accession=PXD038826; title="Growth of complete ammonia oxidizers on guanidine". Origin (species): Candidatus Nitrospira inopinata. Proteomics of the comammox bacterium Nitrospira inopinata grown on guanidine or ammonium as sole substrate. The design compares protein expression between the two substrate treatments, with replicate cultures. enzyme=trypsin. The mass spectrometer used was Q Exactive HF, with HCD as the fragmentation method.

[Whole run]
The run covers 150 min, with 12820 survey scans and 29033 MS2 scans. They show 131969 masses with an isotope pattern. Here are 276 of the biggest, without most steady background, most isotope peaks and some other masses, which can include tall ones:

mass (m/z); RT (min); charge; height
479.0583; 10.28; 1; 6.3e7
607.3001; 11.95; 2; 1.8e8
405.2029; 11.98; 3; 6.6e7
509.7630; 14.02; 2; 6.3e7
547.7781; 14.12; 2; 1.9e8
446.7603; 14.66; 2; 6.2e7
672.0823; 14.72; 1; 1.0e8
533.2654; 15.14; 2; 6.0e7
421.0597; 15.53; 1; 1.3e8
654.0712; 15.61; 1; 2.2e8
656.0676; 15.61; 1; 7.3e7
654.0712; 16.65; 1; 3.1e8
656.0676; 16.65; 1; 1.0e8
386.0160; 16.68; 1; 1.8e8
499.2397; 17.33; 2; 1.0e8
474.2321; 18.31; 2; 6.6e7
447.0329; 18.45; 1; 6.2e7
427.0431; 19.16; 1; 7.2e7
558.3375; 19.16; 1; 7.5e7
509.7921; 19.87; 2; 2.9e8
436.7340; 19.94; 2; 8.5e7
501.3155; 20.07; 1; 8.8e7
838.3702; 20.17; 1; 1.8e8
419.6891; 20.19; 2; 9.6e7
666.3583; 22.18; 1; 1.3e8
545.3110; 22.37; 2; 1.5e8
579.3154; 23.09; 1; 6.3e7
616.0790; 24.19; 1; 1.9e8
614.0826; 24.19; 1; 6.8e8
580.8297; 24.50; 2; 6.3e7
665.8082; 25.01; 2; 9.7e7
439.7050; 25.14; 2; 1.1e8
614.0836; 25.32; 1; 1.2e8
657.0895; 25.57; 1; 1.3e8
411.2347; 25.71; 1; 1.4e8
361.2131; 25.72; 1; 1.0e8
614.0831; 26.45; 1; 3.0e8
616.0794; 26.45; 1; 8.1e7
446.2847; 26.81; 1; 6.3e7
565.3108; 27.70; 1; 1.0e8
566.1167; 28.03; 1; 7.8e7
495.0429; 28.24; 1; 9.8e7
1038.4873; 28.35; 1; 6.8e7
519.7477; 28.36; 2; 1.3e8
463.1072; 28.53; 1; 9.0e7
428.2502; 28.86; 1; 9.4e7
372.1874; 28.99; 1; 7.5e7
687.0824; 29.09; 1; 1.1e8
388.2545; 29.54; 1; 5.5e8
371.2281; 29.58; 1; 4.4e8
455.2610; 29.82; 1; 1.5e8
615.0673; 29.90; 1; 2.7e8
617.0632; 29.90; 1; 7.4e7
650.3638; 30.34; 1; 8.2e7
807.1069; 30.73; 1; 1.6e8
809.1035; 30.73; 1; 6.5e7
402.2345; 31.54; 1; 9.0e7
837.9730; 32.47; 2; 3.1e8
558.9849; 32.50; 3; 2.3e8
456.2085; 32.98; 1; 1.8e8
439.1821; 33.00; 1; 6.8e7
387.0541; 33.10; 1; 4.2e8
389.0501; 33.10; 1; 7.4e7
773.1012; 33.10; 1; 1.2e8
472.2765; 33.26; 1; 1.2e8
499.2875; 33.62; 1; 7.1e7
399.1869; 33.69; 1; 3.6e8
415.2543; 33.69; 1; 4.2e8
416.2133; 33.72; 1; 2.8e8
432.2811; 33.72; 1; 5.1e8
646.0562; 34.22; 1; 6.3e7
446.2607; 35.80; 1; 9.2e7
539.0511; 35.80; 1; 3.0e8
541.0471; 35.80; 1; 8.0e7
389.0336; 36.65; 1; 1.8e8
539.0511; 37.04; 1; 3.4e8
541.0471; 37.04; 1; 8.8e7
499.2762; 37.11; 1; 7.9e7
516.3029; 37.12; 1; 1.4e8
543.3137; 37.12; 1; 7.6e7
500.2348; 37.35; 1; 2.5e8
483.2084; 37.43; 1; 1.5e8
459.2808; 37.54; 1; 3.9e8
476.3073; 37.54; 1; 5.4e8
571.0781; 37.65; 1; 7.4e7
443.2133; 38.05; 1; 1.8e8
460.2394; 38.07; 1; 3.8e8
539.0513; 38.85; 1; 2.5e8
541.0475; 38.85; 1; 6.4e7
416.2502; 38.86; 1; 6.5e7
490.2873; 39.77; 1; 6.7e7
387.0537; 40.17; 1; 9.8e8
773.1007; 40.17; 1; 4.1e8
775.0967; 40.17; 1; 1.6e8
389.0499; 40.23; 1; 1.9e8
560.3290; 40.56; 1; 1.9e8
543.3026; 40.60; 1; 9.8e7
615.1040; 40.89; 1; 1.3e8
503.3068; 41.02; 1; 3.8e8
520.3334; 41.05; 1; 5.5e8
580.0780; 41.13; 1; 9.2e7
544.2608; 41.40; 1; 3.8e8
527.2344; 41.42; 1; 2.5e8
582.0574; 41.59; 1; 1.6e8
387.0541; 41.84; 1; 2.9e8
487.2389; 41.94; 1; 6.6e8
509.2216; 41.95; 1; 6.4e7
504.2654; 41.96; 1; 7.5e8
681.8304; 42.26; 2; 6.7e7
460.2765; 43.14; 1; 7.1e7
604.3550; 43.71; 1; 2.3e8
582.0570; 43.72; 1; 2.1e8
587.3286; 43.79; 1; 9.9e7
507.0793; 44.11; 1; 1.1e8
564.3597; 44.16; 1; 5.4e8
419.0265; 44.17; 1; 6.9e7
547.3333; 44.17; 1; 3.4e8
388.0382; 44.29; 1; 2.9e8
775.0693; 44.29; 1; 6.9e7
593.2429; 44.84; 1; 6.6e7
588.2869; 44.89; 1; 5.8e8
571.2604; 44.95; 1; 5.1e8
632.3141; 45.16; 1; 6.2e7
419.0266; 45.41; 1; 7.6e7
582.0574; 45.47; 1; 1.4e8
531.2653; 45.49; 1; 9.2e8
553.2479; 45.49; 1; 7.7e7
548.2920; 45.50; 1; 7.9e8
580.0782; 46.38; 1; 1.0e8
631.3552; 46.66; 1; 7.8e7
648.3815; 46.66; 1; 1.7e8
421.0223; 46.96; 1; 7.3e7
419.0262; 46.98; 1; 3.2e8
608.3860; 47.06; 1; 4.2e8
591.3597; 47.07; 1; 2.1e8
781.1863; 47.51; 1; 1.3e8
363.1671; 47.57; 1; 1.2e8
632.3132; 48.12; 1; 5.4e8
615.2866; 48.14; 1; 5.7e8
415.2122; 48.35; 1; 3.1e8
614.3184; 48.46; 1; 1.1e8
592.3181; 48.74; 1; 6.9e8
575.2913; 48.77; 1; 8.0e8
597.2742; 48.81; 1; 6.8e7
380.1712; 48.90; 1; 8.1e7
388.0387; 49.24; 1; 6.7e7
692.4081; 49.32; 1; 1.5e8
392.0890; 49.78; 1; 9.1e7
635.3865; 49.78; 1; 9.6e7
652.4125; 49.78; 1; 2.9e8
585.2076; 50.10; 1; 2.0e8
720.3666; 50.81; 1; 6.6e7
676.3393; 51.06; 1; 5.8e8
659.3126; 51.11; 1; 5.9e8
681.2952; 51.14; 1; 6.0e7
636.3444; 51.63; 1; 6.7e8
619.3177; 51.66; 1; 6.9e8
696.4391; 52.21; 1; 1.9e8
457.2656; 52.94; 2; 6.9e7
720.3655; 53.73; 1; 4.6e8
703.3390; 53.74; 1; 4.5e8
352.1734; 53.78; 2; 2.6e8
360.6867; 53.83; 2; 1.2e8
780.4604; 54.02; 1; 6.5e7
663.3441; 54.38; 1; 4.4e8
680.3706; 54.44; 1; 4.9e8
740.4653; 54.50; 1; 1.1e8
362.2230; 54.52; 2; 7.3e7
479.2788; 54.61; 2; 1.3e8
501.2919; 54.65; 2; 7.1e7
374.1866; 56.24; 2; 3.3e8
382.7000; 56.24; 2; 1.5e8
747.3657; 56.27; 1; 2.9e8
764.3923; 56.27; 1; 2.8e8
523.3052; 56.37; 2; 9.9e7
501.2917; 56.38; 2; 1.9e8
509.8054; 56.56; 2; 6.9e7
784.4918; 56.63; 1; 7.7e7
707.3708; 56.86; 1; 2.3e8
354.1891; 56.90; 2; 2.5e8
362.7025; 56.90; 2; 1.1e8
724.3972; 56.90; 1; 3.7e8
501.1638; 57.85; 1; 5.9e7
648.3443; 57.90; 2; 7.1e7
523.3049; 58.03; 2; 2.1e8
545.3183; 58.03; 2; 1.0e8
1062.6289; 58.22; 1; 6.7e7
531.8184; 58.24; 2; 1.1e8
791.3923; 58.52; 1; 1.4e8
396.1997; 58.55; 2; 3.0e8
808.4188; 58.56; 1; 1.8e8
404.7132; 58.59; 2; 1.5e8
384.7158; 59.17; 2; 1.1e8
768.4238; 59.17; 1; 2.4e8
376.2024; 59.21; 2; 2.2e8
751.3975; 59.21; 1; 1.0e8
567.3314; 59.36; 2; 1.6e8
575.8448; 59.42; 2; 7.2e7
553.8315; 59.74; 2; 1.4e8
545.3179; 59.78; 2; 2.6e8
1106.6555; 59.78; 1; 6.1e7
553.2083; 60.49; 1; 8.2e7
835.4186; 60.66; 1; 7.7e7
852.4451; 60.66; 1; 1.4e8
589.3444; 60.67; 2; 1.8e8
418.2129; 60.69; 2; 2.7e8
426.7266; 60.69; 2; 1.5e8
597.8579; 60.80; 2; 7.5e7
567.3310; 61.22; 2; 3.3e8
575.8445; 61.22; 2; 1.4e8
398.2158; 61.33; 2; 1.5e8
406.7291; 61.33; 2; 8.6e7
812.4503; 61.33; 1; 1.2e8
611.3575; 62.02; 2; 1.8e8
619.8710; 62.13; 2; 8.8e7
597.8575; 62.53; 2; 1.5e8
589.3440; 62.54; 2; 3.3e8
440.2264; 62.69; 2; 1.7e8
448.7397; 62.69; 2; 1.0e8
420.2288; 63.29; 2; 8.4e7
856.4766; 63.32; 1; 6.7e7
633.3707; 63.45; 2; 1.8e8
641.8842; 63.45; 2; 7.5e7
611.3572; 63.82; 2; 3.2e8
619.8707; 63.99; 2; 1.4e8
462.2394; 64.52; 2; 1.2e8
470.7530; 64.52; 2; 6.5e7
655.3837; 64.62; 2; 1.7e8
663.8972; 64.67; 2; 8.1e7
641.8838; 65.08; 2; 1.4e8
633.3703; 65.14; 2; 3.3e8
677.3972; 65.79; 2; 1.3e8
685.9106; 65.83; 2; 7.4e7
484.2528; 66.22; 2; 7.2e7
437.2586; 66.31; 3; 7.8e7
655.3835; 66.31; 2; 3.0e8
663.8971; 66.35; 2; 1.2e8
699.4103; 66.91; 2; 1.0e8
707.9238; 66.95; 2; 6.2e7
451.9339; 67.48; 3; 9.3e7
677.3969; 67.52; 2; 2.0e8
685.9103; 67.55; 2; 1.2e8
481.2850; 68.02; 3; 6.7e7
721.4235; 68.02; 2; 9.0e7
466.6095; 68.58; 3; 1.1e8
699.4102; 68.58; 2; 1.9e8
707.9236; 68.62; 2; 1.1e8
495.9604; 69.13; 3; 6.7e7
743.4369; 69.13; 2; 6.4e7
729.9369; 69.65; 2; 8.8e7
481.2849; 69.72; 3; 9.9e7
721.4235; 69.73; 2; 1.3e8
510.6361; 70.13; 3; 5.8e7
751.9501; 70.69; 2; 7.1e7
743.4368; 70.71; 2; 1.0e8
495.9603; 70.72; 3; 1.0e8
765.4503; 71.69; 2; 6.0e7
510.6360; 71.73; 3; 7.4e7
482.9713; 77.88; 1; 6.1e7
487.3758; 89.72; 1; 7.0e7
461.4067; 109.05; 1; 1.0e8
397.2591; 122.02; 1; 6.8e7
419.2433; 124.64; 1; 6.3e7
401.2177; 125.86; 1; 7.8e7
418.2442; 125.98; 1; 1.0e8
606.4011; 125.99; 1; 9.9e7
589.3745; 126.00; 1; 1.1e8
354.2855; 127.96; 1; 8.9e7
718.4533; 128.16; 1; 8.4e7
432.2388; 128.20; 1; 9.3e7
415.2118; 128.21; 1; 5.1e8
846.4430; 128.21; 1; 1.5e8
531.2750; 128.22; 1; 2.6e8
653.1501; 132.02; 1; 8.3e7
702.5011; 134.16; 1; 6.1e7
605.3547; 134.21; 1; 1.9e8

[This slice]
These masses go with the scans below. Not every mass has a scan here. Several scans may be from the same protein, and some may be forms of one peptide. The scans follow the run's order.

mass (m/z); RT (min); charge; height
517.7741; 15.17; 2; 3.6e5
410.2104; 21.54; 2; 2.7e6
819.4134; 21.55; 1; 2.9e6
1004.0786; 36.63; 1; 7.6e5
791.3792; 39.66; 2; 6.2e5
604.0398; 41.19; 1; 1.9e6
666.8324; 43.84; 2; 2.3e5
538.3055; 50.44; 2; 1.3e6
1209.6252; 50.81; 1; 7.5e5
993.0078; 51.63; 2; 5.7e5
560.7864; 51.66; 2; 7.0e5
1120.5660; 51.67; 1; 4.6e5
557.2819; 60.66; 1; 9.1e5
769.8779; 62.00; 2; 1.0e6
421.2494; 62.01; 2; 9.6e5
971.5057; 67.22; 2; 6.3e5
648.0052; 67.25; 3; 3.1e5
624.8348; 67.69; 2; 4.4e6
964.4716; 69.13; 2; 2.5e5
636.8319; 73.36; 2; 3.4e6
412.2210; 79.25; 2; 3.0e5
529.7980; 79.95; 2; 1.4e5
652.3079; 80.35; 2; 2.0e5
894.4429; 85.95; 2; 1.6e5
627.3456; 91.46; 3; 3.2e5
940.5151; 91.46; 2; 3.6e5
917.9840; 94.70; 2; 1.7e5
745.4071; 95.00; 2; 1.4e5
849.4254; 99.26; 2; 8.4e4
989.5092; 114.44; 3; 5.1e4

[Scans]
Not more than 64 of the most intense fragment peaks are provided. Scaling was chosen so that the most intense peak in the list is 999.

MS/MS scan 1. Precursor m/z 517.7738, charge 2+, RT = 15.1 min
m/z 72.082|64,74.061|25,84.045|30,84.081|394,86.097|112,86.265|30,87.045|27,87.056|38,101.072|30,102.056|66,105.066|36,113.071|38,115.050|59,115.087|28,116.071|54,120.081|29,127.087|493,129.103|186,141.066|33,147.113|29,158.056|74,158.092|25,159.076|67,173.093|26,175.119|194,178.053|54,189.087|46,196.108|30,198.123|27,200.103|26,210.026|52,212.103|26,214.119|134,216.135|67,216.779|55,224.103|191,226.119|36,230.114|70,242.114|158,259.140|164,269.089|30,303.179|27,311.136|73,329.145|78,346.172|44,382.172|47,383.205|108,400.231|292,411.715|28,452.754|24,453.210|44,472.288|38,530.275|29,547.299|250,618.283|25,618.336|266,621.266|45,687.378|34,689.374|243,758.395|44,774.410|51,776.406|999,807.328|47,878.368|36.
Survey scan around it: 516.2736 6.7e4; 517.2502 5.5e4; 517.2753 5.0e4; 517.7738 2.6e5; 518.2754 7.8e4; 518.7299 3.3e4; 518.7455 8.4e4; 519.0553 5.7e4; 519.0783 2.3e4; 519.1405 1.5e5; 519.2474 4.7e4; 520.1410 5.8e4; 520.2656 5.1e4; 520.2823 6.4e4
Peak assignments:
175.119: y1
303.179: y2
400.231: y3
547.299: y4
618.336: y5
689.374: y6
776.406: y7
452.754: y8(2+)
259.140: b2
346.172: b3
158.092: y1-NH3
383.205: y3-NH3
530.275: y4-NH3
758.395: y7-H2O
242.114: b2-NH3
329.145: b3-NH3
200.103: b4-H2O(2+)
618.283: b6-NH3
141.066: internal-SA-H2O
159.076: internal-SA
198.123: internal-PQ-CO
212.103: internal-SAA-H2O
216.135: internal-KS
226.119: internal-PQ
230.114: internal-SAA
84.045: Q-NH3 immonium
84.081: K-NH3 immonium
101.072: Q immonium
120.081: F immonium
Top candidate: [Carbamyl]-SKSAAFPQR
Assignment confidence: 45%
Lower-ranked matches: SK[Carbamyl]SAAFPQR (confidence 40%); something else (confidence 15%)
Positional isomers that this scan does not fully resolve.
From: Uncharacterized protein (NITINOP_1582, A0A0S4KTC6, Candidatus Nitrospira)

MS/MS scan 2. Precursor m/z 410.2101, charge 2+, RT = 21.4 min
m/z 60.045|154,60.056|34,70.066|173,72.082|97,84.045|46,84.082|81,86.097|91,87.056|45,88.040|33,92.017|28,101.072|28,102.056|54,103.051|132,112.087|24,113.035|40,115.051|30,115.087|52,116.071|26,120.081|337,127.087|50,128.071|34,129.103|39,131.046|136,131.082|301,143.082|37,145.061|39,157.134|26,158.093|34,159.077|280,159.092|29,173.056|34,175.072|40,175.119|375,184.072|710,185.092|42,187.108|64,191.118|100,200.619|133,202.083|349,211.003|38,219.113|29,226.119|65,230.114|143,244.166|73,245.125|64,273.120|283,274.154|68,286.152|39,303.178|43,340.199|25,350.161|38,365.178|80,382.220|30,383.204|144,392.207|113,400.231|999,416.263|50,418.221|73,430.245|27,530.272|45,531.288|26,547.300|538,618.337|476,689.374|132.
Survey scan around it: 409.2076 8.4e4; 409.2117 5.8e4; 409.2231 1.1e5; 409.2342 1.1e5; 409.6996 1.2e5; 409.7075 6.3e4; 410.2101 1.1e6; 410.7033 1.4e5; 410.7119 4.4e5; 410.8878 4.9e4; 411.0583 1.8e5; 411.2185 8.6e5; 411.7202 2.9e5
Peak assignments:
175.119: y1
303.178: y2
400.231: y3
547.300: y4
274.154: y4(2+)
618.337: y5
689.374: y6
131.046: b1
202.083: b2
273.120: b3
158.093: y1-NH3
286.152: y2-NH3
382.220: y3-H2O
383.204: y3-NH3
530.272: y4-NH3
184.072: b2-H2O
103.051: a1
245.125: a3
115.087: internal-AA-CO
143.082: internal-AA
191.118: internal-AF-CO
219.113: internal-AF
226.119: internal-PQ
60.045: S immonium
70.066: P immonium
84.045: Q-NH3 immonium
101.072: Q immonium
112.087: R-NH3 immonium
120.081: F immonium
Top candidate: [Carbamyl]-SAAFPQR
Assignment confidence: 90%
From: Uncharacterized protein (NITINOP_1582, A0A0S4KTC6, Candidatus Nitrospira)

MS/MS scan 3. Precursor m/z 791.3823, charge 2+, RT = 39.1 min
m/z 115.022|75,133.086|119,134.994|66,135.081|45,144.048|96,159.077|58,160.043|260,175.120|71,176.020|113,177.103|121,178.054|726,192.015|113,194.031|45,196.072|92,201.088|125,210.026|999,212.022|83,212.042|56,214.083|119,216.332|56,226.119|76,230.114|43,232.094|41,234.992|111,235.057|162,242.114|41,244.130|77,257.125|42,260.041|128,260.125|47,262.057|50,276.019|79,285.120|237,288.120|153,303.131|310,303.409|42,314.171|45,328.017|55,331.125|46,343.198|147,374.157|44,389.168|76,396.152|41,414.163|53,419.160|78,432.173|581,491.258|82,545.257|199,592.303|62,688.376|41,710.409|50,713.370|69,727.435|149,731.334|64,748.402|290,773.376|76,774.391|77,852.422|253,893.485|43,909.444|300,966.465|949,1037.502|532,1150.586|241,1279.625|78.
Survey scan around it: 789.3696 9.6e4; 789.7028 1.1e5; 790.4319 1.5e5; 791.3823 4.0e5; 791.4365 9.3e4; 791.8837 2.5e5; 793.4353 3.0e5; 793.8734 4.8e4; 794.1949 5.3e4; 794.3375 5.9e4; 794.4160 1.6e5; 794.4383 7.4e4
Peak assignments:
175.120: y1
491.258: y5
592.303: y6
852.422: y8
909.444: y9
966.465: y10
1037.502: y11
1150.586: y12
1279.625: y13
232.094: b2
303.131: b3
432.173: b4
545.257: b5
214.083: b2-H2O
285.120: b3-H2O
414.163: b4-H2O
159.077: internal-SA
201.088: internal-AE
242.114: internal-TGT-H2O
260.125: internal-TGT
288.120: internal-SAE
314.171: internal-AEL
Top candidate: [Carbamyl]-TSAELAGGPYTGTGTR
Assignment confidence: 85%
Lower-ranked matches: something else (confidence 15%)
From: Uncharacterized protein (NITINOP_1582, A0A0S4KTC6, Candidatus Nitrospira)

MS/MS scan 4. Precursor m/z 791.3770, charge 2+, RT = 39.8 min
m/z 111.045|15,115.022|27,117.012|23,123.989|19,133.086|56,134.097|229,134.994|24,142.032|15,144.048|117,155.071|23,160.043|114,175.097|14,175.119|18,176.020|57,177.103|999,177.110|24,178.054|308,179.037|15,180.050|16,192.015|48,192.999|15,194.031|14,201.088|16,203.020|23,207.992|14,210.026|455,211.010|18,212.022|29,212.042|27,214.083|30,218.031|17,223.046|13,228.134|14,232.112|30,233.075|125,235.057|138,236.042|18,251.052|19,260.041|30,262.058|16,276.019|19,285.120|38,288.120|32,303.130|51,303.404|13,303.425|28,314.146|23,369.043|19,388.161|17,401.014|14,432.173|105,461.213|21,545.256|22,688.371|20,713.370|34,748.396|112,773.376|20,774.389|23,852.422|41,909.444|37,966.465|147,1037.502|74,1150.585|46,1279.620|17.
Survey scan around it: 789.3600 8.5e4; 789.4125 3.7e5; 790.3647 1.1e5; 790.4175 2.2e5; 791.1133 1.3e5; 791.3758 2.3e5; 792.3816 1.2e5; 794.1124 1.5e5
Peak assignments:
175.119: y1
852.422: y8
909.444: y9
966.465: y10
1037.502: y11
1150.585: y12
1279.620: y13
303.130: b3
432.173: b4
545.256: b5
214.083: b2-H2O
285.120: b3-H2O
Top candidate: [Carbamyl]-TSAELAGGPYTGTGTR
Assignment confidence: 40%
Lower-ranked matches: something else (confidence 60%)
From: Uncharacterized protein (NITINOP_1582, A0A0S4KTC6, Candidatus Nitrospira), if the peptide is right

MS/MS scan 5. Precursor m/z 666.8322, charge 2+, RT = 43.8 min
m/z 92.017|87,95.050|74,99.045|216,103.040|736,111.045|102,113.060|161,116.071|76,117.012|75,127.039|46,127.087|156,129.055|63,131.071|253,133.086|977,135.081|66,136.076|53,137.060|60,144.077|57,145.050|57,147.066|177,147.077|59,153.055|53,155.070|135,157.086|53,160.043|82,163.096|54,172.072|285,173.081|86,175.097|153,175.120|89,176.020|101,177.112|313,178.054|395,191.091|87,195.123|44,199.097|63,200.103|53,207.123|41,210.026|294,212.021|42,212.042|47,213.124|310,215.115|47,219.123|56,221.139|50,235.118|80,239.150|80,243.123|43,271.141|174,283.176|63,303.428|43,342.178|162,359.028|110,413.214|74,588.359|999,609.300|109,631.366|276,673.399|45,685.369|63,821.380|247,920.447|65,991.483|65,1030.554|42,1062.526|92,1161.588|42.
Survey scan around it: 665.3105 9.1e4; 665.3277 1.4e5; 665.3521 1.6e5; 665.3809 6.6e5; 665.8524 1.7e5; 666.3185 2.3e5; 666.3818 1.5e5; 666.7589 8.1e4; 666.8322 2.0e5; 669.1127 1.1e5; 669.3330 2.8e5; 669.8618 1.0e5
Peak assignments:
175.120: y1
609.300: y5
821.380: y7
920.447: y8
991.483: y9
1062.526: y10
1161.588: y11
172.072: b1
271.141: b2
342.178: b3
413.214: b4
144.077: a1
136.076: Y immonium
Top candidate: [Carbamyl]-QVAAVPDYAAER
Assignment confidence: 90%
From: Lipoprotein (NITINOP_0116, A0A0S4KRY2, Candidatus Nitrospira)

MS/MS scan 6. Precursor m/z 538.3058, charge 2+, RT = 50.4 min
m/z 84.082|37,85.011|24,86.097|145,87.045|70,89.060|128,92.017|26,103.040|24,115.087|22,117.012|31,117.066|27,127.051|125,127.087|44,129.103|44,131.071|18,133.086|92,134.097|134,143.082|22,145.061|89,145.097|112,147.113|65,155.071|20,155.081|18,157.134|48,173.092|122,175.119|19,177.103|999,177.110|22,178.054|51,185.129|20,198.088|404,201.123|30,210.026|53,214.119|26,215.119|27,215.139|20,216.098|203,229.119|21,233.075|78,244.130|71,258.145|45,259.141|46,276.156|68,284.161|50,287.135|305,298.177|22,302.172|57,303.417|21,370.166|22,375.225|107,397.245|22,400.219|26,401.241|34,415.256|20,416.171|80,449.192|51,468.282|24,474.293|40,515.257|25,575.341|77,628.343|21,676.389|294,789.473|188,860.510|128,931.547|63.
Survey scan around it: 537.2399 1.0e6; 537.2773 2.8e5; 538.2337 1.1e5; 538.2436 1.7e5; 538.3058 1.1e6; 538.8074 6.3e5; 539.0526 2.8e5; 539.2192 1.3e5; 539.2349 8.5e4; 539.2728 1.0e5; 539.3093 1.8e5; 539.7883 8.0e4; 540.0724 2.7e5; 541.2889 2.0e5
Peak assignments:
147.113: y1
276.156: y2
375.225: y3
474.293: y4
575.341: y5
676.389: y6
789.473: y7
860.510: y8
931.547: y9
145.061: b1
216.098: b2
287.135: b3
400.219: b4
129.103: y1-H2O
258.145: y2-H2O
198.088: b2-H2O
117.066: a1
259.141: a3
115.087: internal-AA-CO
143.082: internal-AA
157.134: internal-AI-CO
185.129: internal-AI
201.123: internal-TV
215.139: internal-IT
229.119: internal-VE
284.161: internal-TTV-H2O
302.172: internal-TTV
401.241: internal-TTVV
415.256: internal-ITTV
84.082: K-NH3 immonium
86.097: L/I immonium
Top candidate: [Carbamyl]-TAAITTVVEK
Assignment confidence: 90%
From: Uncharacterized protein (NITINOP_1582, A0A0S4KTC6, Candidatus Nitrospira)

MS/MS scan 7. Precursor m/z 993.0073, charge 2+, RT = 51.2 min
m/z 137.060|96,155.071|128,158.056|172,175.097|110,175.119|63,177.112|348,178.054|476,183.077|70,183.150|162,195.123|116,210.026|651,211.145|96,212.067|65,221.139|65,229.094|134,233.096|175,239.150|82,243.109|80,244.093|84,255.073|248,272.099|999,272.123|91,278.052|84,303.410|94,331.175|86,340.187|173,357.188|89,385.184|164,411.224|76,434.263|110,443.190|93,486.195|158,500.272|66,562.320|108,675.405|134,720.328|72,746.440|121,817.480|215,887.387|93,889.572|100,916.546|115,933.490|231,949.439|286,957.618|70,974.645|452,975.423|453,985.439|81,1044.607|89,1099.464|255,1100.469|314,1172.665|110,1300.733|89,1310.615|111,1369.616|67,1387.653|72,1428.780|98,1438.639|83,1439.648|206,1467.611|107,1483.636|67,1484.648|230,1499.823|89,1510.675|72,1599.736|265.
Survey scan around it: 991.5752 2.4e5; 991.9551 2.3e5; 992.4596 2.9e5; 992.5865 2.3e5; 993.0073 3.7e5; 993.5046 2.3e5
Peak assignments:
434.263: y4
562.320: y5
675.405: y6
746.440: y7
817.480: y8
916.546: y9
1044.607: y10
1172.665: y11
1300.733: y12
1428.780: y13
1499.823: y14
243.109: b2
486.195: b4
1310.615: b12
Top candidate: [Carbamyl]-AQNEAQQQQVAALQSSLK
Assignment confidence: 80%
Lower-ranked matches: something else (confidence 20%)
From: Outer membrane protein OprM (oprM, A0A0S4KS28, Candidatus Nitrospira), if the peptide is right

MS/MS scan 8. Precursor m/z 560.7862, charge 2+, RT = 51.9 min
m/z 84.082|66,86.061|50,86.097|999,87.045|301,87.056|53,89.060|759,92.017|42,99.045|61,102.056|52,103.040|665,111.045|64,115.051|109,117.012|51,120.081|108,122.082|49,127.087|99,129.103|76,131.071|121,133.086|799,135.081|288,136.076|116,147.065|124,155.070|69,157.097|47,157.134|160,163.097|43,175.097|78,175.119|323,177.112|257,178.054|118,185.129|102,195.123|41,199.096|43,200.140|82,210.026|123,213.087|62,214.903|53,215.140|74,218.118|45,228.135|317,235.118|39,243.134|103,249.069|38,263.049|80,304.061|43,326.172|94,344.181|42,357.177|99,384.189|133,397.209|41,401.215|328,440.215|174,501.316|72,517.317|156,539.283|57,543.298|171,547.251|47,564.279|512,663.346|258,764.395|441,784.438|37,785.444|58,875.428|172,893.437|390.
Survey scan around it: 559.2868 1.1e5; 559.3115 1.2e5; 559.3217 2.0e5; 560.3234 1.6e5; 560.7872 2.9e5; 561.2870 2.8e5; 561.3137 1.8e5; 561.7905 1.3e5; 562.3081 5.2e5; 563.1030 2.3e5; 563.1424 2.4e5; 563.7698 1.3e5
Peak assignments:
175.119: y1
401.215: y3
564.279: y4
663.346: y5
764.395: y6
893.437: y7
115.051: b1
228.135: b2
357.177: b3
384.189: y3-NH3
547.251: y4-NH3
875.428: y7-H2O
440.215: b4-H2O
539.283: b5-H2O
87.056: a1
200.140: a2
215.140: internal-IE-CO
243.134: internal-IE
326.172: internal-IET-H2O
344.181: internal-IET
86.097: L/I immonium
102.056: E immonium
136.076: Y immonium
Top candidate: [Carbamyl]-AIETVYPER
Assignment confidence: 85%
Lower-ranked matches: something else (confidence 15%)
From: Uncharacterized protein (NITINOP_1582, A0A0S4KTC6, Candidatus Nitrospira)

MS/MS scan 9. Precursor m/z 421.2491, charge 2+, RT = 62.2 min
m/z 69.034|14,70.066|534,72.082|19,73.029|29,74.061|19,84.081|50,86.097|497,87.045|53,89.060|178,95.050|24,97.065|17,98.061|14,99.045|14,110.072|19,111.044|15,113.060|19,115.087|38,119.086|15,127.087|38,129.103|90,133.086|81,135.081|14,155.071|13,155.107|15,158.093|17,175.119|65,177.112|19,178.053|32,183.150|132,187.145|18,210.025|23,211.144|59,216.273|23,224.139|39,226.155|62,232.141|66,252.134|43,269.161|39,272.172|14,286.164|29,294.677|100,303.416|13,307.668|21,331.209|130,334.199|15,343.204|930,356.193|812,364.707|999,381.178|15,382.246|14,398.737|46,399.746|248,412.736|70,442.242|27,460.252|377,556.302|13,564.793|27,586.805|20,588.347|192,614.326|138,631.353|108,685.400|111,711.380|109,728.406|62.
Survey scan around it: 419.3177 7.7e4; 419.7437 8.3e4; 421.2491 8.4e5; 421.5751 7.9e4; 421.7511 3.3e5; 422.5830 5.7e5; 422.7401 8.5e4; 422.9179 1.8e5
Peak assignments:
175.119: y1
232.141: y2
331.209: y3
460.252: y4
631.353: y5
728.406: y6
364.707: y6(2+)
211.144: b2
382.246: b3
158.093: y1-NH3
442.242: y4-H2O
614.326: y5-NH3
307.668: y5-NH3(2+)
711.380: y6-NH3
356.193: y6-NH3(2+)
183.150: a2
412.736: prec-NH3(2+)
269.161: internal-PK[Carbamyl]
70.066: P immonium
72.082: V immonium
86.097: L/I immonium
Top candidate: LPK[Carbamyl]EVGR
Assignment confidence: 90%
From: Uncharacterized protein (NITINOP_1582, A0A0S4KTC6, Candidatus Nitrospira)

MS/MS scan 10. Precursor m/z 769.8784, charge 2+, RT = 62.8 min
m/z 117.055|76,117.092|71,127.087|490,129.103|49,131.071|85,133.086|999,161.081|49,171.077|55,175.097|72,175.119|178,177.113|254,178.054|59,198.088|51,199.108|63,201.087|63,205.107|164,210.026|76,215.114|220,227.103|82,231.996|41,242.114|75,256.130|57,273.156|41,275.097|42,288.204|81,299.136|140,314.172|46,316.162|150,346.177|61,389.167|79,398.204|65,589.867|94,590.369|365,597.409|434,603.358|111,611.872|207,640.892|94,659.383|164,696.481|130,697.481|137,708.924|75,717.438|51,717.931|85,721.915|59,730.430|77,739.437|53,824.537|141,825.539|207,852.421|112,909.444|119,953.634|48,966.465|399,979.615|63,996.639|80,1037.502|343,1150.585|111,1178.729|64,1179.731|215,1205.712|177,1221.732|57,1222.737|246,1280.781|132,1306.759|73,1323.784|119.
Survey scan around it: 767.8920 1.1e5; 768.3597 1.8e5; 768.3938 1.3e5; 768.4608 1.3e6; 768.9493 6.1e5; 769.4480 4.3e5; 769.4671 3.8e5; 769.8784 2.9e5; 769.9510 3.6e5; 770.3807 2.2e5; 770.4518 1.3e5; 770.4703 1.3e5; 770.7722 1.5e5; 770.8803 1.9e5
Compared with scan 3, this peptide measures about 43.01 Da lighter. Shared peaks include scan 3's y1, y8, y9, y10, y11 and y12. Shifted by that mass: scan 3's b4 to 389.167.
Peak assignments:
175.119: y1
852.421: y8
909.444: y9
966.465: y10
1037.502: y11
1150.585: y12
389.167: b4
316.162: y3-NH3
171.077: b2-H2O
242.114: b3-H2O
Top candidate: TSAELAGGPYTGTGTR
Assignment confidence: 90%
From: Uncharacterized protein (NITINOP_1582, A0A0S4KTC6, Candidatus Nitrospira)

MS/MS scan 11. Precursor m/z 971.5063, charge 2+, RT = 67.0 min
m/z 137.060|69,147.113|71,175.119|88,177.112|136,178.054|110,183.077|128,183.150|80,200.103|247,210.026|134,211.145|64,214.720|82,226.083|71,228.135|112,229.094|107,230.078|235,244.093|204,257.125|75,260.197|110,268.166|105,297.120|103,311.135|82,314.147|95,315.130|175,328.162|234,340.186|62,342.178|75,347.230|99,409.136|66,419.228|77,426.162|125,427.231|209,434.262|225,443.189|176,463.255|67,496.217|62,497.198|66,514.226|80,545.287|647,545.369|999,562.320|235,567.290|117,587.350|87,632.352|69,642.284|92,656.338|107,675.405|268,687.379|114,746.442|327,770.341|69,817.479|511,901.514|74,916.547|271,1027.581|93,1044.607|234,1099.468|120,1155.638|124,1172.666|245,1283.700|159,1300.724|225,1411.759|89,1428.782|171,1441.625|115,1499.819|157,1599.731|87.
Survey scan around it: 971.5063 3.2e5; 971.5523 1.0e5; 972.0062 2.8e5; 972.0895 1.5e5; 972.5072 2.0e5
Peak assignments:
147.113: y1
260.197: y2
347.230: y3
434.262: y4
562.320: y5
675.405: y6
746.442: y7
817.479: y8
916.547: y9
1044.607: y10
1172.666: y11
1300.724: y12
1428.782: y13
1499.819: y14
200.103: b2
314.147: b3
443.189: b4
514.226: b5
642.284: b6
770.341: b7
1027.581: y10-NH3
1155.638: y11-NH3
1283.700: y12-NH3
1411.759: y13-NH3
183.077: b2-NH3
297.120: b3-NH3
426.162: b4-NH3
496.217: b5-H2O
497.198: b5-NH3
226.083: internal-NE-H2O
228.135: internal-QV
244.093: internal-NE
257.125: internal-QQ
315.130: internal-NEA
328.162: internal-AQQ
427.231: internal-QQVA
Top candidate: AQNEAQQQQVAALQSSLK
Assignment confidence: 99%
From: Outer membrane protein OprM (oprM, A0A0S4KS28, Candidatus Nitrospira)

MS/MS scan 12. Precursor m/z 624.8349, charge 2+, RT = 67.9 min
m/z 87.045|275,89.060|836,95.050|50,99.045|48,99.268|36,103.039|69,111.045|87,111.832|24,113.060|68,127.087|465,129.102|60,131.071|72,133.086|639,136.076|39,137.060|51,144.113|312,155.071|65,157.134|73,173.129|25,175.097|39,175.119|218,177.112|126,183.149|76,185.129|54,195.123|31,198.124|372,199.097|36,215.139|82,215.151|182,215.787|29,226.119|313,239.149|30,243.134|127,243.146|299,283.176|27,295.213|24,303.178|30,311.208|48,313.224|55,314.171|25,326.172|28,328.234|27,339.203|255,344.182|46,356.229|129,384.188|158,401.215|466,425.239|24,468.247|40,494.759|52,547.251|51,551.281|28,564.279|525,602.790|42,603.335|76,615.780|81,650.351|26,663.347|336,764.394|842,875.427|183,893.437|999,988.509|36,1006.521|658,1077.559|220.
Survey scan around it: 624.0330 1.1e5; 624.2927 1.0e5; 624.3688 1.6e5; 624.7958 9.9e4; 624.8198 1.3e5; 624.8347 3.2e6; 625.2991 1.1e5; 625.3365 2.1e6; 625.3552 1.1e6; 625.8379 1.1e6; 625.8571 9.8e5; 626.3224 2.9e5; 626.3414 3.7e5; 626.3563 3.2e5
Against scan 8, this peptide measures about 128.10 Da heavier. Recurring here: that scan's y1, y3, y4, y5, y6 and y7. Moved by the same mass: scan 8's b1 to 243.146 (b2 here), b2 to 356.229 (b3 here).
Peak assignments:
175.119: y1
401.215: y3
564.279: y4
663.347: y5
764.394: y6
893.437: y7
1006.521: y8
1077.559: y9
243.146: b2
356.229: b3
384.188: y3-NH3
547.251: y4-NH3
875.427: y7-H2O
988.509: y8-H2O
494.759: y8-H2O(2+)
226.119: b2-NH3
339.203: b3-NH3
468.247: b4-NH3
144.113: a1
215.151: a2
328.234: a3
157.134: internal-AI-CO
185.129: internal-AI
215.139: internal-IE-CO
243.134: internal-IE
314.171: internal-AIE
326.172: internal-IET-H2O
344.182: internal-IET
136.076: Y immonium
Top candidate: K[Carbamyl]AIETVYPER
Assignment confidence: 80%
Lower-ranked matches: [Carbamyl]-KAIETVYPER (confidence 10%)
Positional isomers that this scan does not fully resolve.
From: Uncharacterized protein (NITINOP_1582, A0A0S4KTC6, Candidatus Nitrospira)

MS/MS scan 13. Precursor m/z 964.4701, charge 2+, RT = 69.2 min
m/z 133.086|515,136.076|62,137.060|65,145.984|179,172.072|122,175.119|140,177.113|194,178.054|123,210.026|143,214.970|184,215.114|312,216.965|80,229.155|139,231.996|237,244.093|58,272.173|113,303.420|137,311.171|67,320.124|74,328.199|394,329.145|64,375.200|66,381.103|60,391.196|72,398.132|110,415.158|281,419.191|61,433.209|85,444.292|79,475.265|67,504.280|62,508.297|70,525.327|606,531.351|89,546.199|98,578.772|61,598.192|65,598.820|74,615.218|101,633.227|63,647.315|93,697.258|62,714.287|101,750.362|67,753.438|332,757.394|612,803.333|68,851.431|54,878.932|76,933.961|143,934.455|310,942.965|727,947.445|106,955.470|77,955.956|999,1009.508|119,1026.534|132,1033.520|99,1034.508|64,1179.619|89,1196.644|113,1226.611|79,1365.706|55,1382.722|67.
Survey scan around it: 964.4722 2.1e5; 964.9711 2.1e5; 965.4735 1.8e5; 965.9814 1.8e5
Peak assignments:
175.119: y1
272.173: y2
525.327: y4
753.438: y6
1026.534: y9
1196.644: y11
598.820: y11(2+)
757.394: y14(2+)
878.932: y16(2+)
172.072: b1
415.158: b3
546.199: b4
633.227: b5
803.333: b7
508.297: y4-NH3
851.431: y7-NH3
1009.508: y9-NH3
1179.619: y11-NH3
1365.706: y13-NH3
398.132: b3-NH3
615.218: b5-H2O
714.287: b6-H2O
955.470: prec-H2O(2+)
955.956: prec-NH3(2+)
244.093: internal-QD
Top candidate: [Carbamyl]-QQDMSVAVASDVEPRPR
Assignment confidence: 90%
From: Lipoprotein (NITINOP_0116, A0A0S4KRY2, Candidatus Nitrospira)

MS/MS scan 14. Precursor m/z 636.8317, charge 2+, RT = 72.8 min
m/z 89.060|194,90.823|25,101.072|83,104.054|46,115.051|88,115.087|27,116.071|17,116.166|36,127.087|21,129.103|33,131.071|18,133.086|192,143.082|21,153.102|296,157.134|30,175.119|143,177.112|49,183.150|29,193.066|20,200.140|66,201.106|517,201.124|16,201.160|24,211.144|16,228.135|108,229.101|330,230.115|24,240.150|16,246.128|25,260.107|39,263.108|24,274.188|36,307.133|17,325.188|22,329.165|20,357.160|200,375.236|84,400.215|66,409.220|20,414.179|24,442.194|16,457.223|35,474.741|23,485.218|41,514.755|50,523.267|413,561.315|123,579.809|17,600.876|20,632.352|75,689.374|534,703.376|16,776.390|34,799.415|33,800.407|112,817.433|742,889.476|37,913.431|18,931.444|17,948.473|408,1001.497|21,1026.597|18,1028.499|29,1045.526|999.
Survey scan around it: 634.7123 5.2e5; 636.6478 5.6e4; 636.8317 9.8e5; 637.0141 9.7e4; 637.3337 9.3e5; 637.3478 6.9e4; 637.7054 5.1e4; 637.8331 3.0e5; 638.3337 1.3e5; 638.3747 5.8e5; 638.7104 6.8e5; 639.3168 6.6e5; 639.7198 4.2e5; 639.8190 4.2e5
Peak assignments:
175.119: y1
274.188: y2
375.236: y3
561.315: y4
632.352: y5
689.374: y6
817.433: y7
409.220: y7(2+)
948.473: y8
474.741: y8(2+)
1045.526: y9
523.267: y9(2+)
579.809: y10(2+)
115.051: b1
228.135: b2
325.188: b3
799.415: y7-H2O
800.407: y7-NH3
400.215: y7-H2O(2+)
931.444: y8-NH3
1028.499: y9-NH3
514.755: y9-NH3(2+)
200.140: a2
183.150: internal-IP-CO
201.106: internal-PM-CO
201.124: internal-TV
211.144: internal-IP
229.101: internal-PM
260.107: internal-MQ
357.160: internal-PMQ
414.179: internal-PMQG
485.218: internal-PMQGA
101.072: Q immonium
104.054: M immonium
Top candidate: [Carbamyl]-AIPMQGAWTVR
Assignment confidence: 85%
Lower-ranked matches: something else (confidence 15%)
From: Uncharacterized protein (NITINOP_1582, A0A0S4KTC6, Candidatus Nitrospira)

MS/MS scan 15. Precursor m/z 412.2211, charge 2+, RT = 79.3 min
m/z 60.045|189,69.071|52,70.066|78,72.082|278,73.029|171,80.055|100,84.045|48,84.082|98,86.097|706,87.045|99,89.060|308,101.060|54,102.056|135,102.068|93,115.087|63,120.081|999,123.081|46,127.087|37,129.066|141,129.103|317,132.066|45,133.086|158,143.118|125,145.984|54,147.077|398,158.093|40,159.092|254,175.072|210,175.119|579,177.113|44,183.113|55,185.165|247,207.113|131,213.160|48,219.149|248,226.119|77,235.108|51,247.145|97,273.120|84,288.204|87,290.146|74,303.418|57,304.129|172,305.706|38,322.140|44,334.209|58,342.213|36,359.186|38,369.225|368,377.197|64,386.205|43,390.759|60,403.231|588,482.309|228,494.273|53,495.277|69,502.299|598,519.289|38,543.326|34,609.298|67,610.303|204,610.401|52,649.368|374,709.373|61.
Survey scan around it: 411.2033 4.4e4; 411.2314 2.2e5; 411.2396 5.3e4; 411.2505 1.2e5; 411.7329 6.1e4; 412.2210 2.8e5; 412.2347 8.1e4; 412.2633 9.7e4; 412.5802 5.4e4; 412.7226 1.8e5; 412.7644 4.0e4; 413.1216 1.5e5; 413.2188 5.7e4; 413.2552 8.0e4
Peak assignments:
175.119: y1
290.146: y2
403.231: y3
502.299: y4
649.368: y5
175.072: b2
322.140: b3
158.093: y1-NH3
273.120: y2-NH3
386.205: y3-NH3
304.129: b3-H2O
60.045: a1
147.077: a2
185.165: internal-VI-CO
207.113: internal-SF-CO
213.160: internal-VI
219.149: internal-FV-CO
235.108: internal-SF
247.145: internal-FV
72.082: V immonium
86.097: L/I immonium
120.081: F immonium
Top candidate: SSFVIDR
Assignment confidence: 98%
From: Uncharacterized protein (NITINOP_1582, A0A0S4KTC6, Candidatus Nitrospira)

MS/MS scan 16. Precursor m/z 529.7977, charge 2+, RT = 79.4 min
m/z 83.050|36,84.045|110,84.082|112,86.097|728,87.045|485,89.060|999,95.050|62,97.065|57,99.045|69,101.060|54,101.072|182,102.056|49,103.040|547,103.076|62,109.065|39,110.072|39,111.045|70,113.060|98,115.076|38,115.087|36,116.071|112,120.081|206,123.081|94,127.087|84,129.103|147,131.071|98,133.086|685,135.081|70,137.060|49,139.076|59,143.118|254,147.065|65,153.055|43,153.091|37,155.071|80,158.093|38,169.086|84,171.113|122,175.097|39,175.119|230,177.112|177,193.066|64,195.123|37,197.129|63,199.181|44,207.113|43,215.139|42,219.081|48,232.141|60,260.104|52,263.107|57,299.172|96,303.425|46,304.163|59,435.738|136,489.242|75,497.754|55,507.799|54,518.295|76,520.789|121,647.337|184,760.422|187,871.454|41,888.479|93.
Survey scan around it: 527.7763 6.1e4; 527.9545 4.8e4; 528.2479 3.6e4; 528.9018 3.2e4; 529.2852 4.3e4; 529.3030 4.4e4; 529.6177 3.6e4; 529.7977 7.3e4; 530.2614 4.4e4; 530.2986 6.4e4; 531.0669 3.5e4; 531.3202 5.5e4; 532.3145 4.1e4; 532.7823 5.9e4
Peak assignments:
175.119: y1
304.163: y2
518.295: y4
647.337: y5
760.422: y6
888.479: y7
171.113: b2
299.172: b3
158.093: y1-NH3
871.454: y7-NH3
435.738: y7-H2O(2+)
143.118: a2
520.789: prec-H2O(2+)
84.045: E-H2O immonium
86.097: L/I immonium
101.072: Q immonium
102.056: E immonium
Top candidate: GIQIETIER
Assignment confidence: 99%
From: phenylalanine--tRNA ligase (pheT, A0A0S4KR47, Candidatus Nitrospira)

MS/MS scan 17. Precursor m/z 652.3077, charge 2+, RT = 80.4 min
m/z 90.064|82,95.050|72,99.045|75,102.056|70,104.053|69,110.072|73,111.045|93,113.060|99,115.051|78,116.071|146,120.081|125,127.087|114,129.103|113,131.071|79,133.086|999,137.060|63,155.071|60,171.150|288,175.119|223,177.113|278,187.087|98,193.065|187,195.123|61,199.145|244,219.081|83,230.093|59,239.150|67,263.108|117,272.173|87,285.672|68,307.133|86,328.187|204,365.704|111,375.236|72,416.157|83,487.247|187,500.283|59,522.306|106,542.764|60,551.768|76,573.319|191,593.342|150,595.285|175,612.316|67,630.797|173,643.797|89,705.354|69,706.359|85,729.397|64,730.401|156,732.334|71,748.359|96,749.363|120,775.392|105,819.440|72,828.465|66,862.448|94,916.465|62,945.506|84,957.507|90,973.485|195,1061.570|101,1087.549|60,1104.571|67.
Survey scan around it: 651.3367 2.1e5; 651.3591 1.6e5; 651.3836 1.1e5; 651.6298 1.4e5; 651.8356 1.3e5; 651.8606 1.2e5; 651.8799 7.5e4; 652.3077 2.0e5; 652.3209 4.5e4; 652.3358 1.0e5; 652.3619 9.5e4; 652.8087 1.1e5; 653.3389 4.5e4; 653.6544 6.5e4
Peak assignments:
175.119: y1
375.236: y3
522.306: y4
593.342: y5
730.401: y6
365.704: y6(2+)
916.465: y8
973.485: y9
487.247: y9(2+)
551.768: y10(2+)
595.285: y11(2+)
115.051: b1
542.764: y10-H2O(2+)
643.797: prec-NH3(2+)
102.056: E immonium
110.072: H immonium
120.081: F immonium
Top candidate: [Carbamyl]-ASEGGEHAFSLR
Assignment confidence: 90%
From: Uncharacterized protein (NITINOP_1582, A0A0S4KTC6, Candidatus Nitrospira)

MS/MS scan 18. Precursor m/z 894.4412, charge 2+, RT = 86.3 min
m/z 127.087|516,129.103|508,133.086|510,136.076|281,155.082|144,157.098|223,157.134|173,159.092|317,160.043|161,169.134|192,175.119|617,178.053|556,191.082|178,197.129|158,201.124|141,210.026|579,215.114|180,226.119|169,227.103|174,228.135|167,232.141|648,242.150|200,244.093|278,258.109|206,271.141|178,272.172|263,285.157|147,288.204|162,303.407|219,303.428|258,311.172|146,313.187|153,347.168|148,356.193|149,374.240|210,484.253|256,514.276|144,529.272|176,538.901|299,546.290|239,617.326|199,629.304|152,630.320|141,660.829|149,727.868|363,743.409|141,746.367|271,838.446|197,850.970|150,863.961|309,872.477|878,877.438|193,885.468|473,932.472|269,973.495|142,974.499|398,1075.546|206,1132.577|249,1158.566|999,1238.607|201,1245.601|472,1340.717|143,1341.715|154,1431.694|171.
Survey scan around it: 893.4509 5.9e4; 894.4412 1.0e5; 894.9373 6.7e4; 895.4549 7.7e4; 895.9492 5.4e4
Peak assignments:
374.240: y4
546.290: y6
617.326: y7
746.367: y8
932.472: y10
1158.566: y12
1245.601: y13
1431.694: y14
242.150: b3
356.193: b5
629.304: b7
129.103: y1-H2O
157.134: a2
228.135: internal-LGG
244.093: internal-AGD
258.109: internal-EAG
285.157: internal-LGGG
159.092: W immonium
Top candidate: ALGGGWSPESVEAGDGGIK selected as M+1
Assignment confidence: 99%
From: Outer membrane protein OprM (oprM, A0A0S4KS28, Candidatus Nitrospira)

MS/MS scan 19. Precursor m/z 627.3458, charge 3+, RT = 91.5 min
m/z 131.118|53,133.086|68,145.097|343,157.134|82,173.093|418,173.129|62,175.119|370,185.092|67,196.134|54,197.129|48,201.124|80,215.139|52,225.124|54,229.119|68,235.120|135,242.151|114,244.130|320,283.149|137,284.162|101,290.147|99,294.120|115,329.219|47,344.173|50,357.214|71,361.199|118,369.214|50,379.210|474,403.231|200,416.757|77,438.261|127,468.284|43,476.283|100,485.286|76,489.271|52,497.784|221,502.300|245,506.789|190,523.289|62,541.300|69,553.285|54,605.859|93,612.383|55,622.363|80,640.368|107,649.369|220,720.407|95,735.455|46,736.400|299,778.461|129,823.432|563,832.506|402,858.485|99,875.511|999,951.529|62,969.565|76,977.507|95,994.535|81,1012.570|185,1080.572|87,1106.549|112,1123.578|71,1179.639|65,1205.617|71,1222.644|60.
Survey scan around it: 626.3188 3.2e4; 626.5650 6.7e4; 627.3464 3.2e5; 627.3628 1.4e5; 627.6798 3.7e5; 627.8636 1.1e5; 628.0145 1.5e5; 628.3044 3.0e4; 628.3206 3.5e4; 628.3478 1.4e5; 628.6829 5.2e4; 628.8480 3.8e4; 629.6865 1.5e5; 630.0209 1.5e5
Against scan 15, the neutral mass is about 1056.59 Da heavier. Shared peaks include scan 15's y1, y2, y3, y4 and y5.
Peak assignments:
175.119: y1
290.147: y2
403.231: y3
502.300: y4
649.369: y5
736.400: y6
823.432: y7
994.535: y8
1123.578: y9
1222.644: y10
173.093: b2
244.130: b3
357.214: b4
977.507: y8-NH3
1106.549: y9-NH3
553.285: y9-H2O(2+)
1205.617: y10-NH3
541.300: b6-H2O
640.368: b7-H2O
145.097: a2
329.219: a4
173.129: internal-TV-CO
197.129: internal-IT-H2O
201.124: internal-TV
215.139: internal-IT
229.119: internal-VE
Top candidate: TAAITTVVEK[Carbamyl]SSFVIDR
Assignment confidence: 90%
From: Uncharacterized protein (NITINOP_1582, A0A0S4KTC6, Candidatus Nitrospira)

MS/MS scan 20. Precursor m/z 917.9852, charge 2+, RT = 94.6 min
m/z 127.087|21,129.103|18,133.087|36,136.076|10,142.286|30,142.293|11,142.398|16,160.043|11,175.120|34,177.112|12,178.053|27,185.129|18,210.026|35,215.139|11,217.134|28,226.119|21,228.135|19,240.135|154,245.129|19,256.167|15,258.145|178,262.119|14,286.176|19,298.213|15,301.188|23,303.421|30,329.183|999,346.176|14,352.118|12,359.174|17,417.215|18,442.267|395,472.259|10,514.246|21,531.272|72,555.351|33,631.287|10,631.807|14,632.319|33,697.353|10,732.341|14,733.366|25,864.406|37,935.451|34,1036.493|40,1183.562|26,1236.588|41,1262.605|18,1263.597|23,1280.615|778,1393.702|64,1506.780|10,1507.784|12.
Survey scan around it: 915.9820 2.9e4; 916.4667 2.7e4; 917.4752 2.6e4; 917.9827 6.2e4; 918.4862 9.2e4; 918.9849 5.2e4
Peak assignments:
175.120: y1
531.272: y4
632.319: y5
733.366: y6
864.406: y7
935.451: y8
1036.493: y9
1183.562: y10
1280.615: y11
1393.702: y12
697.353: y12(2+)
1506.780: y13
258.145: b2
329.183: b3
442.267: b4
555.351: b5
514.246: y4-NH3
1262.605: y11-H2O
1263.597: y11-NH3
631.807: y11-H2O(2+)
240.135: b2-H2O
301.188: a3
185.129: internal-LA
217.134: internal-PF-CO
226.119: internal-PQ
245.129: internal-PF
298.213: internal-LAL
346.176: internal-PFT
417.215: internal-PFTA
1507.784: y13+i
Top candidate: [Carbamyl]-TLALIPFTAMTTPQMR
Assignment confidence: 90%
From: Lipoprotein (NITINOP_0116, A0A0S4KRY2, Candidatus Nitrospira)

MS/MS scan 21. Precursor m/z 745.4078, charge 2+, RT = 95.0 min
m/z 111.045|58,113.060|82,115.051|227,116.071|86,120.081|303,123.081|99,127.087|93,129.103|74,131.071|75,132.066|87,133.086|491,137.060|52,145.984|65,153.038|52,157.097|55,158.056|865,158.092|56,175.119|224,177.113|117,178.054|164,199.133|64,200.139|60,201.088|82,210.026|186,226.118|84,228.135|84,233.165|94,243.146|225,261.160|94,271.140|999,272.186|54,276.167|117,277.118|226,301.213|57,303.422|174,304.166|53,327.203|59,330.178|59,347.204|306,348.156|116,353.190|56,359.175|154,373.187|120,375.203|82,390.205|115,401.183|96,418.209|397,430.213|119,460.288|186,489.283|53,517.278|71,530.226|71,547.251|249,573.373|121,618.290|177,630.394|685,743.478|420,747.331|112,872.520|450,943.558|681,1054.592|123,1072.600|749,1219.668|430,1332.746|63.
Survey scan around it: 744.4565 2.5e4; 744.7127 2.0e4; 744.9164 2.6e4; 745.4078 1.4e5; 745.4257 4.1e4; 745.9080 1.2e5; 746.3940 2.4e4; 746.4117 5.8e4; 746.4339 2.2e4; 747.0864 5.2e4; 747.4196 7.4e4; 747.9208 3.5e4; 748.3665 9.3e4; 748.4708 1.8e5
Peak assignments:
175.119: y1
276.167: y2
347.204: y3
460.288: y4
573.373: y5
630.394: y6
743.478: y7
872.520: y8
943.558: y9
1072.600: y10
1219.668: y11
1332.746: y12
158.056: b1
271.140: b2
418.209: b3
547.251: b4
618.290: b5
747.331: b6
158.092: y1-NH3
330.178: y3-NH3
1054.592: y10-H2O
401.183: b3-NH3
530.226: b4-NH3
243.146: a2
201.088: internal-EA
233.165: internal-LF-CO
261.160: internal-LF
277.118: internal-FE
348.156: internal-FEA
390.205: internal-LFE
120.081: F immonium
Top candidate: [Carbamyl]-NLFEAELGLIATR
Assignment confidence: 90%
From: Outer membrane protein OprM (oprM, A0A0S4KS28, Candidatus Nitrospira)

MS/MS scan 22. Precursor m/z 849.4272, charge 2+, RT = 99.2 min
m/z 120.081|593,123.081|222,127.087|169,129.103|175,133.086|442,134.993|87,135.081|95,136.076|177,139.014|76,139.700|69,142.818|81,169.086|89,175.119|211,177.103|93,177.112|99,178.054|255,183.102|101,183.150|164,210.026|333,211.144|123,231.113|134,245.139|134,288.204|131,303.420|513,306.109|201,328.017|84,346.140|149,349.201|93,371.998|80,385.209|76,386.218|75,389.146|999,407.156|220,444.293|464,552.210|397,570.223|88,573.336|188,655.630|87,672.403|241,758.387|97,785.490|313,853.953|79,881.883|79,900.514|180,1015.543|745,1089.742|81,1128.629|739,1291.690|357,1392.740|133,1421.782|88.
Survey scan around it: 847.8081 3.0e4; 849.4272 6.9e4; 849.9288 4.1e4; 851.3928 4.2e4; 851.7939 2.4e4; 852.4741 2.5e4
Peak assignments:
175.119: y1
288.204: y2
444.293: y4
573.336: y5
672.403: y6
785.490: y7
900.514: y8
1015.543: y9
1128.629: y10
1291.690: y11
1392.740: y12
306.109: b2
407.156: b3
570.223: b4
389.146: b3-H2O
552.210: b4-H2O
385.209: internal-VEGV
120.081: F immonium
136.076: Y immonium
Top candidate: [Carbamyl]-DFTYIDDIVEGVIR
Assignment confidence: 85%
Lower-ranked matches: something else (confidence 15%)
From: Uncharacterized 37.6 kDa protein in cld 5'region (NITINOP_1650, A0A0S4KQA8, Candidatus Nitrospira)

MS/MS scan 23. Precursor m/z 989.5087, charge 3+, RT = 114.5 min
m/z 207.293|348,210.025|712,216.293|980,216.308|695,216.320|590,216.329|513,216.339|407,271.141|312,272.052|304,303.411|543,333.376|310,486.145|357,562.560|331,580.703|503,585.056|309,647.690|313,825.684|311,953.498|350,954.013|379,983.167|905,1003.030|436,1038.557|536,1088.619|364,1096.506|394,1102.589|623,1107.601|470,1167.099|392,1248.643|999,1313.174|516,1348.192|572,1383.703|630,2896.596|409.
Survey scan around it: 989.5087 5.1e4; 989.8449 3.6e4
Peak assignments:
953.498: y18(2+)
1003.030: y19(2+)
1038.557: y20(2+)
1102.589: y21(2+)
1167.099: y22(2+)
1248.643: y23(2+)
1348.192: y25(2+)
1383.703: y26(2+)
271.141: b3
983.167: prec-H2O(3+)
Top candidate: QAAAQYEQAVLTAFREVEDSLAAVGTAR selected as M+1
Assignment confidence: 90%
From: Outer membrane protein OprM (oprM, A0A0S4KS28, Candidatus Nitrospira)

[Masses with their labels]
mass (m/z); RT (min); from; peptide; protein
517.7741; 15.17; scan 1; [Carbamyl]-SKSAAFPQR (site uncertain); Uncharacterized protein (A0A0S4KTC6)
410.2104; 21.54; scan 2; [Carbamyl]-SAAFPQR; Uncharacterized protein (A0A0S4KTC6)
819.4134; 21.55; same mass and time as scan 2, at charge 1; [Carbamyl]-SAAFPQR; Uncharacterized protein (A0A0S4KTC6)
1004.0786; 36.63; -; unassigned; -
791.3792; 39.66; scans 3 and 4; [Carbamyl]-TSAELAGGPYTGTGTR; Uncharacterized protein (A0A0S4KTC6)
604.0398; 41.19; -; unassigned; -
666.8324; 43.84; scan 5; [Carbamyl]-QVAAVPDYAAER; Lipoprotein (A0A0S4KRY2)
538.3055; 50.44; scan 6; [Carbamyl]-TAAITTVVEK; Uncharacterized protein (A0A0S4KTC6)
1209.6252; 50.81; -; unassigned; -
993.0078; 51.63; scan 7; [Carbamyl]-AQNEAQQQQVAALQSSLK (uncertain); oprM, if the peptide is right
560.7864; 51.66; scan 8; [Carbamyl]-AIETVYPER; Uncharacterized protein (A0A0S4KTC6)
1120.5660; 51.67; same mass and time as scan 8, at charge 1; [Carbamyl]-AIETVYPER; Uncharacterized protein (A0A0S4KTC6)
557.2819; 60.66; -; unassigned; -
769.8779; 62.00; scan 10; TSAELAGGPYTGTGTR; Uncharacterized protein (A0A0S4KTC6)
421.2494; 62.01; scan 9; LPK[Carbamyl]EVGR; Uncharacterized protein (A0A0S4KTC6)
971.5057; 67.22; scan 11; AQNEAQQQQVAALQSSLK; oprM
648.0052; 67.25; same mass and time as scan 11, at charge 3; AQNEAQQQQVAALQSSLK; oprM
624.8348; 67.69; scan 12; K[Carbamyl]AIETVYPER (site uncertain); Uncharacterized protein (A0A0S4KTC6)
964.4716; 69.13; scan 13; [Carbamyl]-QQDMSVAVASDVEPRPR; Lipoprotein (A0A0S4KRY2)
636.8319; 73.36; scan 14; [Carbamyl]-AIPMQGAWTVR; Uncharacterized protein (A0A0S4KTC6)
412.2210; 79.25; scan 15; SSFVIDR; Uncharacterized protein (A0A0S4KTC6)
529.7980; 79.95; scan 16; GIQIETIER; pheT
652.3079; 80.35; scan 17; [Carbamyl]-ASEGGEHAFSLR; Uncharacterized protein (A0A0S4KTC6)
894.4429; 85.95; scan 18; ALGGGWSPESVEAGDGGIK selected as M+1; oprM
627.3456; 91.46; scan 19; TAAITTVVEK[Carbamyl]SSFVIDR; Uncharacterized protein (A0A0S4KTC6)
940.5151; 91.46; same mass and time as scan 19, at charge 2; TAAITTVVEK[Carbamyl]SSFVIDR; Uncharacterized protein (A0A0S4KTC6)
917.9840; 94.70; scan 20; [Carbamyl]-TLALIPFTAMTTPQMR; Lipoprotein (A0A0S4KRY2)
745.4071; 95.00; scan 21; [Carbamyl]-NLFEAELGLIATR; oprM
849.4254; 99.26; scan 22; [Carbamyl]-DFTYIDDIVEGVIR; Uncharacterized 37.6 kDa protein in cld 5'region (A0A0S4KQA8)
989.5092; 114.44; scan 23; QAAAQYEQAVLTAFREVEDSLAAVGTAR selected as M+1; oprM

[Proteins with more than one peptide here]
- Scans 1, 2, 3, 6, 8, 9, 10, 12, 14, 15, 17 and 19: 11 peptides of Uncharacterized protein (NITINOP_1582, A0A0S4KTC6, Candidatus Nitrospira). These scans cover residues 2-12, 15-23, 153-162, 199-205, 212-240 and 272-287 of its 725 residues. Scan 4 may belong here too.
- Scans 5, 13 and 20: 3 peptides of Lipoprotein (NITINOP_0116, A0A0S4KRY2, Candidatus Nitrospira). These scans cover residues 57-72 and 87-115 of its 256 residues.
- Scans 11, 18, 21 and 23: 4 peptides of Outer membrane protein OprM (oprM, A0A0S4KS28, Candidatus Nitrospira). These scans cover residues 360-405, 427-439 and 452-470 of its 472 residues. Scan 7 may belong here too.